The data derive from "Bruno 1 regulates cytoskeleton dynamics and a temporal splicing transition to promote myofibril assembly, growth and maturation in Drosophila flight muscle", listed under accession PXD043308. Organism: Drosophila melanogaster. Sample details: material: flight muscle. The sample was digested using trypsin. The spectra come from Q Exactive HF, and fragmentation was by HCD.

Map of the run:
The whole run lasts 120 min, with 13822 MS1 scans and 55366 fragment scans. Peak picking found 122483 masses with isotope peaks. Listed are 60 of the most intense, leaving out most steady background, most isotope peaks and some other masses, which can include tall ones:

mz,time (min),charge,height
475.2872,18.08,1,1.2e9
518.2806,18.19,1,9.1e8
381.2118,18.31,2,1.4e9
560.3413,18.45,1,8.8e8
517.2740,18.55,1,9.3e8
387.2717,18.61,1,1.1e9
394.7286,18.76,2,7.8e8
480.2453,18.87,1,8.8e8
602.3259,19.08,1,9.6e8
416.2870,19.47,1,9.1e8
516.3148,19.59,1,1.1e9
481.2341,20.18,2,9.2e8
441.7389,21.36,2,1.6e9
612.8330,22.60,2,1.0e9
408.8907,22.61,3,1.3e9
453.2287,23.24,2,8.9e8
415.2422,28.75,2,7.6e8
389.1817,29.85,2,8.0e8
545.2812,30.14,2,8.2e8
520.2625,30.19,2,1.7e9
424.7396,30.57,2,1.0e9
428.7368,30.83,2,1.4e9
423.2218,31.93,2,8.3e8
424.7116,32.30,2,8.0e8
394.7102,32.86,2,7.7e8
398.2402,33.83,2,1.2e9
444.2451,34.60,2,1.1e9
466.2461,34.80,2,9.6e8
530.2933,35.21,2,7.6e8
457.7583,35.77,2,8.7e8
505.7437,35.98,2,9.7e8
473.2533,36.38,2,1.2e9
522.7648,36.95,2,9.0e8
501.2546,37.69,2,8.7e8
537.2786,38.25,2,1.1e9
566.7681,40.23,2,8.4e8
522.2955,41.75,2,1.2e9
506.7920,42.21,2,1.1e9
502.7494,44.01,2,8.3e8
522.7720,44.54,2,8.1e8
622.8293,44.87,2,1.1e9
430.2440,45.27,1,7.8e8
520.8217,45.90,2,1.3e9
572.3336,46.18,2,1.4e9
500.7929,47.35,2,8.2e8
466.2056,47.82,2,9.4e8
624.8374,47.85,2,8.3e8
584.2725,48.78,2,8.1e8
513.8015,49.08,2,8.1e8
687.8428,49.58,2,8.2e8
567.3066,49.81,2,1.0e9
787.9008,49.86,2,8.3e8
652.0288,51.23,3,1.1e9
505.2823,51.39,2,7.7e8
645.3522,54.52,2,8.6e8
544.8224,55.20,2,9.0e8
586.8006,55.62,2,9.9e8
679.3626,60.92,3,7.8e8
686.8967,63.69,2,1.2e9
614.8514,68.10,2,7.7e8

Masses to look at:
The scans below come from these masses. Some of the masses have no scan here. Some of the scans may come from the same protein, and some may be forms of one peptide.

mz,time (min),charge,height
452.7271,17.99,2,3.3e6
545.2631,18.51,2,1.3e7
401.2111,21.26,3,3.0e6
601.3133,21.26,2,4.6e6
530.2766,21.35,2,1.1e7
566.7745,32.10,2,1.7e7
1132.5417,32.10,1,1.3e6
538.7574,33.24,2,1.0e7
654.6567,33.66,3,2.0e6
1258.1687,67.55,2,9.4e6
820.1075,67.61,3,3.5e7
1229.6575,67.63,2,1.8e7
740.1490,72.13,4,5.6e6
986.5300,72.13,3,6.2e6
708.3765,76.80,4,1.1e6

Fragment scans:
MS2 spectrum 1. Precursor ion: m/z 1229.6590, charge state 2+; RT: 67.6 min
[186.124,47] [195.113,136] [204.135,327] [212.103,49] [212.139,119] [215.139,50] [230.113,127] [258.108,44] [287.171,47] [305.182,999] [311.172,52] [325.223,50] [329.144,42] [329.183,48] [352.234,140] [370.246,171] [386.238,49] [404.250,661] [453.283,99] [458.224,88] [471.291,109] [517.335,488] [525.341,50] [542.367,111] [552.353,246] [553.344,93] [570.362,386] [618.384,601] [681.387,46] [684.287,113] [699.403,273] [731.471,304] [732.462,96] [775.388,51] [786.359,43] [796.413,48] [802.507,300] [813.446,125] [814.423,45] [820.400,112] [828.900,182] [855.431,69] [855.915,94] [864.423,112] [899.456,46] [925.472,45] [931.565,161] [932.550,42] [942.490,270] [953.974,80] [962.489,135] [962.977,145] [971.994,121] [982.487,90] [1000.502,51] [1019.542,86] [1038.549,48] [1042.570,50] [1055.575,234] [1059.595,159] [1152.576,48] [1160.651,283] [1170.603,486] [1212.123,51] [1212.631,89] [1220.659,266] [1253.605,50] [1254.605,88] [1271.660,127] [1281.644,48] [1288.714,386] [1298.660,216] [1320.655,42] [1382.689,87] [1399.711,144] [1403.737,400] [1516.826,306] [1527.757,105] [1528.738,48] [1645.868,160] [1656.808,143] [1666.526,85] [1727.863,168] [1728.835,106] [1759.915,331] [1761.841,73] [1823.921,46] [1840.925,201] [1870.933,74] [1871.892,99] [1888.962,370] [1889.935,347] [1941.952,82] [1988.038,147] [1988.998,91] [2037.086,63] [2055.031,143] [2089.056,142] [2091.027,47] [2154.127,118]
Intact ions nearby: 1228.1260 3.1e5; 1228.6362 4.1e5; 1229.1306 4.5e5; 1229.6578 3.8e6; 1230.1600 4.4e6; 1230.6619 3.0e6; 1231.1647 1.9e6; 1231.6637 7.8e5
Putative peptide: KIQTVENELDQTQEALTLVTGK, firm, 99%
From: Tropomyosin-1, isoforms 33/34 (Tm1, P49455)
Assigned peaks: 305.182 -> y3, 404.250 -> y4, 618.384 -> y6, 517.335 -> y5, 1170.603 -> b10, 1403.737 -> y13, 1288.714 -> y12, 570.362 -> b5, 1888.962 -> y17, 1759.915 -> y16, 204.135 -> y2, 1516.826 -> y14, 731.471 -> y7, 802.507 -> y8, 1160.651 -> y11, 699.403 -> b6, 942.490 -> b8, 1220.659 -> p-H2O++, 552.353 -> b5-H2O, 1055.575 -> b9, 1298.660 -> b11, 1840.925 -> b16, 828.900 -> b14++, 370.246 -> b3, 1727.863 -> b15, 1645.868 -> y15, 1059.595 -> y10, 1988.038 -> y18, 962.977 -> b17-NH3++, 1399.711 -> b12, 1656.808 -> b14, 2089.056 -> y19, 352.234 -> b3-H2O, 962.489 -> b17-H2O++, 230.113 -> internal QT, 813.446 -> b7, 2154.127 -> b19, 864.423 -> b15++, 820.400 -> b14-NH3++, 542.367 -> a5, 471.291 -> b4, 1527.757 -> b13, 453.283 -> b4-H2O, 855.915 -> b15-NH3++, 458.224 -> internal QTVE, 1382.689 -> b12-NH3, 1941.952 -> b17, 1870.933 -> y17-H2O, 855.431 -> b15-H2O++, 311.172 -> internal QTV-H2O, 215.139 -> internal LT, 1042.570 -> y10-NH3, 212.103 -> internal QT-H2O, 386.238 -> y4-H2O, 329.183 -> internal QTV, 1038.549 -> b9-NH3, 796.413 -> b7-NH3, 1281.644 -> b11-NH3, 1152.576 -> b10-H2O, 186.124 -> y2-H2O, 287.171 -> y3-H2O, 681.387 -> b6-H2O, 1823.921 -> b16-NH3, 925.472 -> b8-NH3, 814.423 -> y15-H2O++, 258.108 -> internal QE, 329.144 -> internal QEA

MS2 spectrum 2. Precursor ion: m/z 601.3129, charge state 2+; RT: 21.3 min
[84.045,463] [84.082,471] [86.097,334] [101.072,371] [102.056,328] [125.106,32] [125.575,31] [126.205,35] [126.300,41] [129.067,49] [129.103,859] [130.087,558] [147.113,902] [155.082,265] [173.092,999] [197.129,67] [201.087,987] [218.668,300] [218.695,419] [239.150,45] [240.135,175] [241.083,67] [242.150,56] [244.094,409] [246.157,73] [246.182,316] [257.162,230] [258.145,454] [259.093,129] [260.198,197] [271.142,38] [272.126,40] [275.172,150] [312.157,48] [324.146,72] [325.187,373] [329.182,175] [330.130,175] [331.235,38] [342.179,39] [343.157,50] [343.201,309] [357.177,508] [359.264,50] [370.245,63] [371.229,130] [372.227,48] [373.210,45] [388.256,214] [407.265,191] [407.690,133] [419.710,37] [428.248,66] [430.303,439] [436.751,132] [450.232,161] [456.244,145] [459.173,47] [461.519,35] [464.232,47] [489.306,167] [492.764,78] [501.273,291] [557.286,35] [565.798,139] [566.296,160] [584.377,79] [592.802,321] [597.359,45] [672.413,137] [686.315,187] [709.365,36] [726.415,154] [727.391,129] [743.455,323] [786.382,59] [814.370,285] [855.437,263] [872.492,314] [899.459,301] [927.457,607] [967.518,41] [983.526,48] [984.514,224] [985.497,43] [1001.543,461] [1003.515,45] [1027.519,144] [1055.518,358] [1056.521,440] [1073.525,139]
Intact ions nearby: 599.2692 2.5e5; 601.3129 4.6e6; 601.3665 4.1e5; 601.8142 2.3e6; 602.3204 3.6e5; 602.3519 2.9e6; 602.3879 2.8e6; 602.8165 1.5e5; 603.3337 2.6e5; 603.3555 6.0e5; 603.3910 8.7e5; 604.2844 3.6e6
Putative peptide: AEEEARQLQK, firm, 99%
From: Tropomyosin-1, isoforms 33/34 (Tm1, P49455)
Assigned peaks: 173.092 -> a2, 201.087 -> b2, 147.113 -> y1, 129.103 -> y1-H2O, 927.457 -> b8, 130.087 -> y1-NH3, 84.082 -> imm K-NH3, 84.045 -> imm E-H2O, 1001.543 -> y8, 258.145 -> y2-NH3, 1056.521 -> b9 iso1, 101.072 -> imm Q, 1055.518 -> b9, 86.097 -> imm L/I, 102.056 -> imm E, 743.455 -> y6, 592.802 -> p-NH3++, 872.492 -> y7, 899.459 -> a8, 501.273 -> y8++, 814.370 -> b7, 257.162 -> y2-H2O, 984.514 -> y8-NH3, 388.256 -> y3, 686.315 -> b6, 330.130 -> b3, 566.296 -> y9++ iso1, 275.172 -> y2, 1027.519 -> a9, 565.798 -> y9++, 672.413 -> y5, 407.690 -> b7++, 436.751 -> y7++, 371.229 -> y3-NH3, 259.093 -> internal EE, 492.764 -> y8-NH3++, 241.083 -> internal EE-H2O, 370.245 -> y3-H2O, 242.150 -> internal QL, 372.227 -> y6++, 983.526 -> y8-H2O, 459.173 -> b4, 464.232 -> b8++, 557.286 -> y9-NH3++

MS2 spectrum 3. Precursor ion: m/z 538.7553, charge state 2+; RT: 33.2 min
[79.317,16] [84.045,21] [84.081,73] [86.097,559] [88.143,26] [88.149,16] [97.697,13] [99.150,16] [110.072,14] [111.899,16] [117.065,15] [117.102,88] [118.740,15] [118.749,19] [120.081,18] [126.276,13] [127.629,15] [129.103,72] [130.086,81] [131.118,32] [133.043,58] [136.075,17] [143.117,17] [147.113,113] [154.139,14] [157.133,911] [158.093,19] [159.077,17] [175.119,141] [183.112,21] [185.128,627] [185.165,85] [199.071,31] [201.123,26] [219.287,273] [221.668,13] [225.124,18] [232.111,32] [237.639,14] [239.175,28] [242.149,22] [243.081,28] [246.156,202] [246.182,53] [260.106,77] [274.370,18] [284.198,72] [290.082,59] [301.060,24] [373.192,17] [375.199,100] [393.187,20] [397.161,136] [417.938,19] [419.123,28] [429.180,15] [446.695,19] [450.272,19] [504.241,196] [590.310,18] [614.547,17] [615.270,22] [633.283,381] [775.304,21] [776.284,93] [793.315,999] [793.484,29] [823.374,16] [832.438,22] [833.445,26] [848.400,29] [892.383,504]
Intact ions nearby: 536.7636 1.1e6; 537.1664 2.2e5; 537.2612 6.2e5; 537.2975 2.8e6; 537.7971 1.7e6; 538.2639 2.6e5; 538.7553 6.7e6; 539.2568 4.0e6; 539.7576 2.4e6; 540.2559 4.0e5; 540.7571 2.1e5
Putative peptide: ALVC[Carbamidomethyl]EQ[Deamidated]EAR, firm, 99%
From: Tropomyosin-1, isoforms 33/34 (Tm1, P49455)
Assigned peaks: 793.315 -> y6, 157.133 -> a2, 185.128 -> b2, 86.097 -> imm L/I, 892.383 -> y7, 633.283 -> y5, 246.156 -> y2, 504.241 -> y4, 175.119 -> y1, 397.161 -> y6++, 375.199 -> y3, 776.284 -> y6-NH3, 260.106 -> internal VC[Carbamidomethyl], 284.198 -> b3, 290.082 -> internal C[Carbamidomethyl]E, 133.043 -> imm C(cam), 232.111 -> internal VC[Carbamidomethyl]-CO, 419.123 -> internal C[Carbamidomethyl]EQ[Deamidated], 615.270 -> y5-H2O, 775.304 -> y6-H2O, 84.045 -> imm E-H2O, 158.093 -> y1-NH3, 446.695 -> y7++, 373.192 -> internal LVC[Carbamidomethyl]

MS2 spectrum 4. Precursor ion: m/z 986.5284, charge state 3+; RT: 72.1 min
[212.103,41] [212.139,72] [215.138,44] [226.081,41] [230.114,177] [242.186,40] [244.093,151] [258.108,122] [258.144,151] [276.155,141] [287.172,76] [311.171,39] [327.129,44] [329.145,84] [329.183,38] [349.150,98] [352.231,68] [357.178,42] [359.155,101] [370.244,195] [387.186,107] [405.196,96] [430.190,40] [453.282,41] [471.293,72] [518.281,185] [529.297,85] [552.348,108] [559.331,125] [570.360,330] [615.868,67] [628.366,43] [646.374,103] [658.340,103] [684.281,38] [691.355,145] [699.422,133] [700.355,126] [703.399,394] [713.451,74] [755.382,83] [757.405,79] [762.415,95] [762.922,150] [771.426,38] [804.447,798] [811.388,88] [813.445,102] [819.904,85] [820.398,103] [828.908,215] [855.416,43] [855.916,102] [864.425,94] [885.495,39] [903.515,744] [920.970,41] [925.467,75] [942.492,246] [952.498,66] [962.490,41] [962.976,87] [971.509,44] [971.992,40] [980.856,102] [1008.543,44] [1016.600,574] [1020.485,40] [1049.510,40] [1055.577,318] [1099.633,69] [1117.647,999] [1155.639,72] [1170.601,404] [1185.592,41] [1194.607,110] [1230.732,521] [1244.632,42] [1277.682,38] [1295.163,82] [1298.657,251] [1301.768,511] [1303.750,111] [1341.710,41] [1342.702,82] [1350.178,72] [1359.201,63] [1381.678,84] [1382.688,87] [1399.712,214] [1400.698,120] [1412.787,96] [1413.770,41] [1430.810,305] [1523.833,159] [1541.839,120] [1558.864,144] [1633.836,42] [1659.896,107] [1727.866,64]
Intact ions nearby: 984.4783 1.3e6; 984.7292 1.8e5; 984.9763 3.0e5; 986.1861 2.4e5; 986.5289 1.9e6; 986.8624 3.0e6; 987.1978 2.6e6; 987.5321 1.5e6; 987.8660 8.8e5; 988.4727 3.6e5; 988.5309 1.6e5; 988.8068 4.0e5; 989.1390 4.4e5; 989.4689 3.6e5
Compared with scan 1, the neutral mass is about 499.26 Da heavier. Shared peaks include that scan's b8, b9, b10, b11, b12, b14++, b15 and b15++. Shifted by that mass: that scan's y2 to 703.399 (y6 here), y3 to 804.447 (y7 here), y4 to 903.515 (y8 here), y5 to 1016.600 (y9 here), y6 to 1117.647 (y10 here).
Putative peptide: KIQTVENELDQTQEALTLVTGKLEEK, firm, 99%
From: Tropomyosin-1, isoforms 33/34 (Tm1, P49455)
Assigned peaks: 1117.647 -> y10, 804.447 -> y7, 903.515 -> y8, 1016.600 -> y9, 1230.732 -> y11, 1301.768 -> y12, 1170.601 -> b10, 703.399 -> y6, 570.360 -> b5, 1055.577 -> b9, 1430.810 -> y13, 1298.657 -> b11, 942.492 -> b8, 828.908 -> b14++, 1399.712 -> b12, 370.244 -> b3, 518.281 -> y4, 230.114 -> internal QT, 258.144 -> y2-H2O, 244.093 -> internal EN, 691.355 -> b12-H2O++, 1558.864 -> y14, 276.155 -> y2, 700.355 -> b12++, 559.331 -> y10++, 258.108 -> internal QE, 1541.839 -> y14-NH3, 1194.607 -> y21++, 552.348 -> b5-H2O, 387.186 -> y3-H2O, 820.398 -> b14-NH3++, 646.374 -> y5, 855.916 -> b15-NH3++, 980.856 -> p-NH3+++, 813.445 -> b7, 359.155 -> internal TQE, 405.196 -> y3, 1412.787 -> y13-H2O, 864.425 -> b15++, 1382.688 -> b12-NH3, 962.976 -> b17-NH3++, 819.904 -> b14-H2O++, 329.145 -> internal QEA, 755.382 -> b13-H2O++, 287.172 -> internal TGK, 925.467 -> b8-NH3, 1350.178 -> y24-NH3++, 471.293 -> b4, 1099.633 -> y10-H2O, 352.231 -> b3-H2O, 615.868 -> y11++, 1727.866 -> b15, 215.138 -> internal LT, 1008.543 -> y18++, 628.366 -> y5-H2O, 855.416 -> b15-H2O++, 357.178 -> internal NEL, 212.103 -> internal QT-H2O, 1413.770 -> y13-NH3, 226.081 -> internal EN-H2O, 1341.710 -> b24++, 962.490 -> b17-H2O++, 1185.592 -> y21-H2O++, 453.282 -> b4-H2O, 920.970 -> b16++, 430.190 -> internal TQEA, 242.186 -> b2, 311.171 -> internal QTV-H2O, 885.495 -> y8-H2O, 771.426 -> y14-NH3++, 329.183 -> internal QTV

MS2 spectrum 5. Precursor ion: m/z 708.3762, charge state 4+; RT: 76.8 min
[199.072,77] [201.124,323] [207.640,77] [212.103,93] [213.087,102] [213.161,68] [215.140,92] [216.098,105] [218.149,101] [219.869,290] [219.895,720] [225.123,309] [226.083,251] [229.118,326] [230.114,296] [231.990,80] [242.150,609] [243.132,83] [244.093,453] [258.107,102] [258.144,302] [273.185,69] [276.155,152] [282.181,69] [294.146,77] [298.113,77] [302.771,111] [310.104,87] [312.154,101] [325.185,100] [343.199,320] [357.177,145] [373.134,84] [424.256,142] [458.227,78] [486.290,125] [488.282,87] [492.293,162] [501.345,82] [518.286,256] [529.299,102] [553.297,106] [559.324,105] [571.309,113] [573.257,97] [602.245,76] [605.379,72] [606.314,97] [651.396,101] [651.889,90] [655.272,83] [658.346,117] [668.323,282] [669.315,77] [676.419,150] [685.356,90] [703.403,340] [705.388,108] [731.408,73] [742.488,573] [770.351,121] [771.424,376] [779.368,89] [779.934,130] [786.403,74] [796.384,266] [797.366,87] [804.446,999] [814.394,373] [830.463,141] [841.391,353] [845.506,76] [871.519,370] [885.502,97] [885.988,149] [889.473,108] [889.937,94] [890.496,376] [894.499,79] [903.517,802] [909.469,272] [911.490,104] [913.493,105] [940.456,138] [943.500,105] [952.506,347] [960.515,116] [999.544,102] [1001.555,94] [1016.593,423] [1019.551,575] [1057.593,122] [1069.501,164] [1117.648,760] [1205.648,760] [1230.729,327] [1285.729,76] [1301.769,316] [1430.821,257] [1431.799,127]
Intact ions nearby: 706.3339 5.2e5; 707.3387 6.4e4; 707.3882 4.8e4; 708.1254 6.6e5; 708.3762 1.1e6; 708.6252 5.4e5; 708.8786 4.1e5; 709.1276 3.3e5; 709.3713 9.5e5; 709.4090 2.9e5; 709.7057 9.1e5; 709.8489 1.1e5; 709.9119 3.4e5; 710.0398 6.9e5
Putative peptide: IQTVENELDQTQEALTLVTGKLEEK picked at isotope +1, firm, 98%
From: Tropomyosin-1, isoforms 33/34 (Tm1, P49455)
Assigned peaks: 804.446 -> y7, 903.517 -> y8, 1117.648 -> y10, 242.150 -> b2, 244.093 -> internal EN, 1016.593 -> y9, 771.424 -> y14-NH3++, 814.394 -> b7, 703.403 -> y6, 1230.729 -> y11, 229.118 -> internal VE, 201.124 -> internal TV, 343.199 -> b3, 1301.769 -> y12, 225.123 -> b2-NH3, 258.144 -> y2-H2O, 230.114 -> internal QT, 668.323 -> b6-NH3, 909.469 -> b8-H2O, 796.384 -> b7-H2O, 1430.821 -> y13, 518.286 -> y4, 226.083 -> internal EN-H2O, 276.155 -> y2, 885.988 -> y16-NH3++, 357.177 -> internal NEL, 424.256 -> b4-H2O, 830.463 -> y15++, 779.934 -> y14++, 571.309 -> b5, 553.297 -> b5-H2O, 943.500 -> y17-NH3++, 559.324 -> y10++, 216.098 -> internal EN-CO, 258.107 -> internal QE, 999.544 -> y18-H2O++, 651.396 -> y12++, 325.185 -> b3-H2O, 885.502 -> y8-H2O, 212.103 -> internal QT-H2O, 215.140 -> internal LT, 685.356 -> b6, 797.366 -> b7-NH3, 373.134 -> internal ENE, 243.132 -> internal EL, 894.499 -> y16++, 458.227 -> internal QTVE, 786.403 -> a7, 213.161 -> internal LV

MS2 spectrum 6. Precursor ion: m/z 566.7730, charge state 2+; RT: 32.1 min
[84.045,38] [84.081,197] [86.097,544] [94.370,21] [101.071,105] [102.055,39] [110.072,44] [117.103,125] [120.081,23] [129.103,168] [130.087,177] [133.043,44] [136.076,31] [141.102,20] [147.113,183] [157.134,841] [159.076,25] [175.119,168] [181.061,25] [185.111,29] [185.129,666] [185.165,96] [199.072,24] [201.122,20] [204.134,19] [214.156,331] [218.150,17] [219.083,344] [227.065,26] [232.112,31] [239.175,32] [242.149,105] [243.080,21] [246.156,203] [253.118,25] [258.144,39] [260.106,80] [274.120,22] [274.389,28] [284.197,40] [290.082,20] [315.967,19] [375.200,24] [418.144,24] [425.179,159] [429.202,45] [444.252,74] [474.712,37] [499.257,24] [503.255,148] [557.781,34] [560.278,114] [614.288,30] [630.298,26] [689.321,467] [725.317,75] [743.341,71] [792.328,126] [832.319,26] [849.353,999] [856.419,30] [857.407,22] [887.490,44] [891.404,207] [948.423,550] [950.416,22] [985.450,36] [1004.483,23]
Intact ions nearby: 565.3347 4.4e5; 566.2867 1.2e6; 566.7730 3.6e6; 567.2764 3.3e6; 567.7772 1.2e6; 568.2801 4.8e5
Relative to scan 3, this peptide measures about 56.04 Da heavier. The peaks in common include that scan's b2, b3, y1, y2 and y3. Shifted by that mass, divided by the ion's charge: that scan's y5 to 689.321, y6 to 849.353, y6++ to 425.179, y7 to 948.423, y7++ to 474.712.
Putative peptide: ALVC[Carbamidomethyl]E[Carbamidomethyl]QEAR, good, 85%
From: Tropomyosin-1, isoforms 33/34 (Tm1, P49455)
Assigned peaks: 849.353 -> y6, 157.134 -> a2, 185.129 -> b2, 948.423 -> y7, 86.097 -> imm L/I, 689.321 -> y5, 246.156 -> y2, 175.119 -> y1, 425.179 -> y6++, 503.255 -> y4, 101.071 -> imm Q, 260.106 -> internal VC[Carbamidomethyl], 133.043 -> imm C(cam), 284.197 -> b3, 102.055 -> imm E, 84.045 -> imm E-H2O, 474.712 -> y7++, 232.112 -> internal VC[Carbamidomethyl]-CO, 630.298 -> b5, 832.319 -> y6-NH3, 375.200 -> y3

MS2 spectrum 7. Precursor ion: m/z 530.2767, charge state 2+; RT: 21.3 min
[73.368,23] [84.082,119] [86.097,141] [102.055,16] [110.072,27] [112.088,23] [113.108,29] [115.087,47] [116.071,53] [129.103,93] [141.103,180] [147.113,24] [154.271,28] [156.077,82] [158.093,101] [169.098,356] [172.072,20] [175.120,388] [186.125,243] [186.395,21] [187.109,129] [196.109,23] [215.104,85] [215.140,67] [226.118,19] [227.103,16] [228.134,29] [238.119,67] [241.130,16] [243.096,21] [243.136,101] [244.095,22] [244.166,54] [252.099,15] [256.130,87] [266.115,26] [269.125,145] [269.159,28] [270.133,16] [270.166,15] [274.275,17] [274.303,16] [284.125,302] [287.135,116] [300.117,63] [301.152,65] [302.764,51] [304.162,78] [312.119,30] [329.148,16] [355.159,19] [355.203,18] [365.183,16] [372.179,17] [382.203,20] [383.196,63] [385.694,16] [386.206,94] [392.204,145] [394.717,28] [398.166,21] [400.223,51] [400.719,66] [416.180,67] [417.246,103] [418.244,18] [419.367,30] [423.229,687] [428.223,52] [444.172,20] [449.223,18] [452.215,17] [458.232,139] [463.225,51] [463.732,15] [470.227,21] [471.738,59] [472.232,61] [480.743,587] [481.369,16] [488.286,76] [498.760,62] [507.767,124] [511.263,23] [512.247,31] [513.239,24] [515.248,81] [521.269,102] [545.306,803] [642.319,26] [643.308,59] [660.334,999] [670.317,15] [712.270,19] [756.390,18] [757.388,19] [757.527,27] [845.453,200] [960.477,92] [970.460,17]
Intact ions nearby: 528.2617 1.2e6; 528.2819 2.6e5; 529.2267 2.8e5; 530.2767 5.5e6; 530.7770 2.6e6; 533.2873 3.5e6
Putative peptide: VDK[Carbamidomethyl]DGALER, good, 90%
From: Tropomyosin-1, isoforms 33/34 (Tm1, P49455)
Assigned peaks: 660.334 -> y6, 545.306 -> y5, 423.229 -> y7++, 480.743 -> y8++, 175.120 -> y1, 845.453 -> y7, 86.097 -> imm L/I, 187.109 -> a2, 287.135 -> y2-NH3, 417.246 -> y3, 521.269 -> p-H2O++, 158.093 -> y1-NH3, 243.136 -> internal LE, 960.477 -> y8, 215.104 -> b2, 515.248 -> b4, 304.162 -> y2, 488.286 -> y4, 416.180 -> internal DK[Carbamidomethyl]D, 215.140 -> internal LE-CO, 301.152 -> internal DK[Carbamidomethyl], 383.196 -> b3-NH3, 472.232 -> y8-NH3++, 471.738 -> y8-H2O++, 643.308 -> b6, 400.223 -> b3, 642.319 -> y6-H2O, 112.088 -> imm R-NH3, 244.095 -> internal DGA, 756.390 -> b7, 102.055 -> imm E

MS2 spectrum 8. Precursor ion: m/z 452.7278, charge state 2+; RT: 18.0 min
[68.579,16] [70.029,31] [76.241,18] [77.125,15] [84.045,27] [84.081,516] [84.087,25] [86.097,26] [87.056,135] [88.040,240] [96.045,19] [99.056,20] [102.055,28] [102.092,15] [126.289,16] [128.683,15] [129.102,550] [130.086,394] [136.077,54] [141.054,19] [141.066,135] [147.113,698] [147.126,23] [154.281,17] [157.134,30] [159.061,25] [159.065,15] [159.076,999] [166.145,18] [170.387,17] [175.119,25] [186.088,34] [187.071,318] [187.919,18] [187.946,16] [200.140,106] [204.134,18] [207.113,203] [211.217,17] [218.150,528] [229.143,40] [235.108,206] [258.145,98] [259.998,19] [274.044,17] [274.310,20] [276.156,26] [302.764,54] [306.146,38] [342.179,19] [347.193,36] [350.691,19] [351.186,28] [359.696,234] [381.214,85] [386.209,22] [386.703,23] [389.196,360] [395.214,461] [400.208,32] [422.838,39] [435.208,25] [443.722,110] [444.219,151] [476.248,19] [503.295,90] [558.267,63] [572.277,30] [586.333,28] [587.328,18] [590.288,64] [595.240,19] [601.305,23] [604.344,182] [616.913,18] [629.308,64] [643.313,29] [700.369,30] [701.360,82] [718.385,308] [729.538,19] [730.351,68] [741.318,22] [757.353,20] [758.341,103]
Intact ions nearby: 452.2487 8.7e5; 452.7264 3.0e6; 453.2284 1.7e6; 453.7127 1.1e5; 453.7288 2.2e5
Putative peptide: DANTRAEK, firm, 99%
From: Tropomyosin-1, isoforms 33/34 (Tm1, P49455)
Assigned peaks: 159.076 -> a2, 147.113 -> y1, 129.102 -> y1-H2O, 84.081 -> imm K-NH3, 395.214 -> y7++, 130.086 -> y1-NH3, 187.071 -> b2, 718.385 -> y6, 88.040 -> a1, 359.696 -> y6++, 604.344 -> y5, 444.219 -> p-NH3++, 87.056 -> imm N, 443.722 -> p-H2O++, 758.341 -> b7, 258.145 -> y2-H2O, 503.295 -> y4, 701.360 -> y6-NH3, 730.351 -> a7, 558.267 -> b5, 306.146 -> b6-H2O++, 347.193 -> y3, 186.088 -> internal AN, 700.369 -> y6-H2O, 586.333 -> y5-H2O, 351.186 -> y6-NH3++, 102.055 -> imm E, 84.045 -> imm E-H2O, 276.156 -> y2, 386.703 -> y7-NH3++, 741.318 -> b7-NH3, 386.209 -> y7-H2O++, 350.691 -> y6-H2O++

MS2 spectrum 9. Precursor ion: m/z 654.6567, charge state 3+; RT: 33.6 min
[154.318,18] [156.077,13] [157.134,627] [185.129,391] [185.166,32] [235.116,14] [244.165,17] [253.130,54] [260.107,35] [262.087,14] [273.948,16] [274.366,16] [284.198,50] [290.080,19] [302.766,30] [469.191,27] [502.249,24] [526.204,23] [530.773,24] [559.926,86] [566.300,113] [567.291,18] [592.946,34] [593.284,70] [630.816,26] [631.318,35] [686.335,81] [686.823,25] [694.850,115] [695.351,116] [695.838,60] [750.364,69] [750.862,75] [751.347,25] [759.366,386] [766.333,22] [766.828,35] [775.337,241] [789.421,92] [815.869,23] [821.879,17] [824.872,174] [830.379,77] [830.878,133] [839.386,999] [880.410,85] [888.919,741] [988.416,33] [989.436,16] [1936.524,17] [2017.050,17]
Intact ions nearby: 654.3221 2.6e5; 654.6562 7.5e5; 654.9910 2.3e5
Putative peptide: ALVC[Carbamidomethyl]EQEARDANTRAEK picked at isotope +1, firm, 99%
From: Tropomyosin-1, isoforms 33/34 (Tm1, P49455)
Assigned peaks: 839.386 -> y14++, 888.919 -> y15++, 157.134 -> a2, 185.129 -> b2, 759.366 -> y13++, 830.878 -> y14-NH3++, 695.351 -> y12++ iso1, 694.850 -> y12++, 566.300 -> y10++, 789.421 -> y7, 559.926 -> y14+++, 880.410 -> y15-NH3++, 686.335 -> y12-NH3++, 830.379 -> b7, 750.862 -> y13-NH3++, 593.284 -> y15+++ iso1, 750.364 -> y13-H2O++, 284.198 -> b3, 631.318 -> y11++ iso1, 260.107 -> internal VC[Carbamidomethyl], 592.946 -> y15+++, 630.816 -> y11++, 530.773 -> y9++, 290.080 -> internal C[Carbamidomethyl]E, 262.087 -> internal C[Carbamidomethyl]E-CO

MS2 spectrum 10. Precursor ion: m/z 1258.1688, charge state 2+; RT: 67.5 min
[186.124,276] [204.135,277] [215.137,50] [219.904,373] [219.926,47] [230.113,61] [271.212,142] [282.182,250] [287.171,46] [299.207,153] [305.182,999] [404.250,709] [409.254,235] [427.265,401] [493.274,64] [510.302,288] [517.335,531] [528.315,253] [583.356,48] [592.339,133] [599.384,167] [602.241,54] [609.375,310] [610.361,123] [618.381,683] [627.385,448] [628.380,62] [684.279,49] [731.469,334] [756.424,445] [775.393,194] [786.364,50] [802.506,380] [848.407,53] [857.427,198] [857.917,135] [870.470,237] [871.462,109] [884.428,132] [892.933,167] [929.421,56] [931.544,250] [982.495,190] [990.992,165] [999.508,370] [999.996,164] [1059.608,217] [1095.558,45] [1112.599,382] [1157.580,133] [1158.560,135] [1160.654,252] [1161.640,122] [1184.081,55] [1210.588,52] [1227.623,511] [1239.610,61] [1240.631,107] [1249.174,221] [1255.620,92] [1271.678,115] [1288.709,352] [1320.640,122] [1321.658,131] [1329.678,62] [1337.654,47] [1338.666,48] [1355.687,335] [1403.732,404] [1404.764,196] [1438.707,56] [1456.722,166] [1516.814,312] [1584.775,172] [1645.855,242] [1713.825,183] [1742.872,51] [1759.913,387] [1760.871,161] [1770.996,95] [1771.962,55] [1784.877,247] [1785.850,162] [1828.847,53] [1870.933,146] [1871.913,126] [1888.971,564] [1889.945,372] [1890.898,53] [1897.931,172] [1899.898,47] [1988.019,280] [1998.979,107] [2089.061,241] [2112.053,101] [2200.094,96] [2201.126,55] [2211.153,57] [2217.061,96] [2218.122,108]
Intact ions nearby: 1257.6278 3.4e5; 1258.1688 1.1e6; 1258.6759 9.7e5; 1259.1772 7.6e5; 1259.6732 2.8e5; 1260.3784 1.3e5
Against scan 1, the neutral mass is about 57.02 Da heavier. The peaks in common include scan 1's y12, y13, y14, y15, y16, y17, y18 and y19. Shifted by that mass: scan 1's b3 to 427.265, b4 to 528.315, b5 to 627.385, b6 to 756.424, b7 to 870.470.
Putative peptide: K[Carbamidomethyl]IQTVENELDQTQEALTLVTGK, fair, 75%; [Carbamidomethyl]-KIQTVENELDQTQEALTLVTGK, speculative, 15%
From: Tropomyosin-1, isoforms 33/34 (Tm1, P49455)
Assigned peaks (best match): 305.182 -> y3, 404.250 -> y4, 618.381 -> y6, 1888.971 -> y17, 517.335 -> y5, 1227.623 -> b10, 627.385 -> b5, 756.424 -> b6, 1403.732 -> y13, 427.265 -> b3, 1759.913 -> y16, 1112.599 -> b9, 802.506 -> y8, 999.508 -> b8, 1288.709 -> y12, 1355.687 -> b11, 731.469 -> y7, 1516.814 -> y14, 609.375 -> b5-H2O, 510.302 -> b4-H2O, 1988.019 -> y18, 204.135 -> y2, 186.124 -> y2-H2O, 528.315 -> b4, 1160.654 -> y11, 282.182 -> b2-NH3, 931.544 -> y9, 1784.877 -> b15, 1645.855 -> y15, 2089.061 -> y19, 870.470 -> b7, 409.254 -> b3-H2O, 1249.174 -> p-H2O++, 1059.608 -> y10, 857.427 -> b14++, 982.495 -> b8-NH3, 1713.825 -> b14, 1897.931 -> b16, 1584.775 -> b13, 599.384 -> a5, 892.933 -> b15++, 1456.722 -> b12, 990.992 -> b17-H2O++, 999.996 -> b17++, 299.207 -> b2, 1870.933 -> y17-H2O, 271.212 -> a2, 884.428 -> b15-NH3++, 1871.913 -> y17-NH3, 610.361 -> b5-NH3, 1271.678 -> y12-NH3, 871.462 -> y16-H2O++, 1998.979 -> b17, 2112.053 -> b18, 2200.094 -> y20-NH3, 230.113 -> internal QT, 2211.153 -> b19, 1438.707 -> b12-H2O, 848.407 -> b14-H2O++, 1210.588 -> b10-NH3, 1742.872 -> y16-NH3, 215.137 -> internal LT, 1338.666 -> b11-NH3, 1337.654 -> b11-H2O, 287.171 -> y3-H2O, 1095.558 -> b9-NH3

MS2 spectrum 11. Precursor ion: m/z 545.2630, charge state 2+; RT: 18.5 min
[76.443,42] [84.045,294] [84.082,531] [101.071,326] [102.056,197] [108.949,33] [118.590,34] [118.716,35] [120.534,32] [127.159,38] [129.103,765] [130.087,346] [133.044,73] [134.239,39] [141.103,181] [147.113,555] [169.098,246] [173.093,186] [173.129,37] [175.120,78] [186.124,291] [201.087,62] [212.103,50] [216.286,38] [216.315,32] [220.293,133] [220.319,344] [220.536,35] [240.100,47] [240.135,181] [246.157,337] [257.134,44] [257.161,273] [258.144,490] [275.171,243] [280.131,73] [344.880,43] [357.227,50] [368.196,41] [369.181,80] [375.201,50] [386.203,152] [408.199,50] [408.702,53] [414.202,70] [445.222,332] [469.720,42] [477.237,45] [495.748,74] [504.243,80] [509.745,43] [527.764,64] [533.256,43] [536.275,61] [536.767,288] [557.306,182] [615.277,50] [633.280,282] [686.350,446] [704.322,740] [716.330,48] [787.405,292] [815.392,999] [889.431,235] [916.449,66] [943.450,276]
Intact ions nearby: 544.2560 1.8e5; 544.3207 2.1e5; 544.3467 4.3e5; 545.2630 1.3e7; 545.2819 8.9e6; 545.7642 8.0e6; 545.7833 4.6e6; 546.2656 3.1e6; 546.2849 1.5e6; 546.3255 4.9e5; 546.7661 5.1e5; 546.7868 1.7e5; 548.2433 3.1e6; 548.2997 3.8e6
Putative peptide: AEK[Carbamidomethyl]AEEEAR, good, 90%
From: Tropomyosin-1, isoforms 33/34 (Tm1, P49455)
Assigned peaks: 704.322 -> y6, 246.157 -> y2, 445.222 -> y7++, 84.045 -> imm E-H2O, 633.280 -> y5, 889.431 -> y7, 102.056 -> imm E, 173.093 -> a2, 386.203 -> b3, 369.181 -> b3-NH3, 504.243 -> y4, 175.120 -> y1, 201.087 -> b2, 375.201 -> y3, 615.277 -> y5-H2O, 509.745 -> y8++, 368.196 -> b3-H2O

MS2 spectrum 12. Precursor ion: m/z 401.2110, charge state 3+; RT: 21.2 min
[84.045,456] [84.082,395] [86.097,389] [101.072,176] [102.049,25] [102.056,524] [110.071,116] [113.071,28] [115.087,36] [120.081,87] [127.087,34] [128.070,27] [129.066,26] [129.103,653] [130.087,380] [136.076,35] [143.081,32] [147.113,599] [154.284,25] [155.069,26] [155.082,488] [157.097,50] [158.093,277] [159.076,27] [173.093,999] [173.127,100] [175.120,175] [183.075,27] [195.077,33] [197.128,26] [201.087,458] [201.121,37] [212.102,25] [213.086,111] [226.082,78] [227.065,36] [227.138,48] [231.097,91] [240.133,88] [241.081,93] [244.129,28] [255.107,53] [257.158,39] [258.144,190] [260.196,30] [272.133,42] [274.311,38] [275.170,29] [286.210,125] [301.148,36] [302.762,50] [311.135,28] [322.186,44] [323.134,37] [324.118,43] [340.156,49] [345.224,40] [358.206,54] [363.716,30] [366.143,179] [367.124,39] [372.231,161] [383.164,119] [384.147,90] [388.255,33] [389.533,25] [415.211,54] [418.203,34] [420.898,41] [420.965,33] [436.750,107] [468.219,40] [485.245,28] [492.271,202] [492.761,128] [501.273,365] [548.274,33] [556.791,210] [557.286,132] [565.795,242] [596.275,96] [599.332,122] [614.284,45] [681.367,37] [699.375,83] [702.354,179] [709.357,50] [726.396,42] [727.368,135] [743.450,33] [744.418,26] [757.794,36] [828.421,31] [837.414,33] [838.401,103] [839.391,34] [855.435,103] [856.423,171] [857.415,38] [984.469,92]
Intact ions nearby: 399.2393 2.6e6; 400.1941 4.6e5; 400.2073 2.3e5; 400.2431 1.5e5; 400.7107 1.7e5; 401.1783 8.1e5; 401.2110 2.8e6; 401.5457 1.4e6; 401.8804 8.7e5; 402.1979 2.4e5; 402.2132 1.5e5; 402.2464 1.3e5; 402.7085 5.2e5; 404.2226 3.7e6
The same neutral mass as scan 2, in a different charge state and at about the same time. Recurring here: scan 2's y1, y2, y3, y6, y6++, y7++, y8++ and y9++.
Putative peptide: AEEEARQLQK, firm, 99%
From: Tropomyosin-1, isoforms 33/34 (Tm1, P49455)
Assigned peaks: 173.093 -> a2, 129.103 -> y1-H2O, 147.113 -> y1, 102.056 -> imm E, 201.087 -> b2, 84.045 -> imm E-H2O, 84.082 -> imm K-NH3, 86.097 -> imm L/I, 130.087 -> y1-NH3, 501.273 -> y8++, 565.795 -> y9++, 556.791 -> y9-H2O++, 492.271 -> y8-H2O++, 258.144 -> y2-NH3, 101.072 -> imm Q, 372.231 -> y6++, 557.286 -> y9-NH3++, 492.761 -> y8-NH3++, 436.750 -> y7++, 388.255 -> y3, 743.450 -> y6, 363.716 -> y6-NH3++, 275.170 -> y2, 485.245 -> internal EARQ, 183.075 -> b2-H2O

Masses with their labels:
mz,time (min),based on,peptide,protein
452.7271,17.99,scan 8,DANTRAEK,Tm1
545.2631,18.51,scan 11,AEK[Carbamidomethyl]AEEEAR,Tm1
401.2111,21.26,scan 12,AEEEARQLQK,Tm1
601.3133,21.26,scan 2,AEEEARQLQK,Tm1
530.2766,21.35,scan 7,VDK[Carbamidomethyl]DGALER,Tm1
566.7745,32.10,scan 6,ALVC[Carbamidomethyl]E[Carbamidomethyl]QEAR,Tm1
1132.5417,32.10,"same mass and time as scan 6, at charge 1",ALVC[Carbamidomethyl]E[Carbamidomethyl]QEAR,Tm1
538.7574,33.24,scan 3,ALVC[Carbamidomethyl]EQ[Deamidated]EAR,Tm1
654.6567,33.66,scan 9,ALVC[Carbamidomethyl]EQEARDANTRAEK picked at isotope +1,Tm1
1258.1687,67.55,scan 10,K[Carbamidomethyl]IQTVENELDQTQEALTLVTGK (site uncertain),Tm1
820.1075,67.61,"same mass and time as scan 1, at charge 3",KIQTVENELDQTQEALTLVTGK,Tm1
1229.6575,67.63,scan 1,KIQTVENELDQTQEALTLVTGK,Tm1
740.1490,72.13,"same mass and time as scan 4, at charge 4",KIQTVENELDQTQEALTLVTGKLEEK,Tm1
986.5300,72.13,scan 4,KIQTVENELDQTQEALTLVTGKLEEK,Tm1
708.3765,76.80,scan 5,IQTVENELDQTQEALTLVTGKLEEK picked at isotope +1,Tm1

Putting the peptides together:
- Scans 1, 2, 3, 4, 5, 6, 7, 8, 9, 10, 11 and 12: 9 peptides of Tropomyosin-1, isoforms 33/34 (Tm1, P49455). These scans cover residues 13-74 of its 518 residues.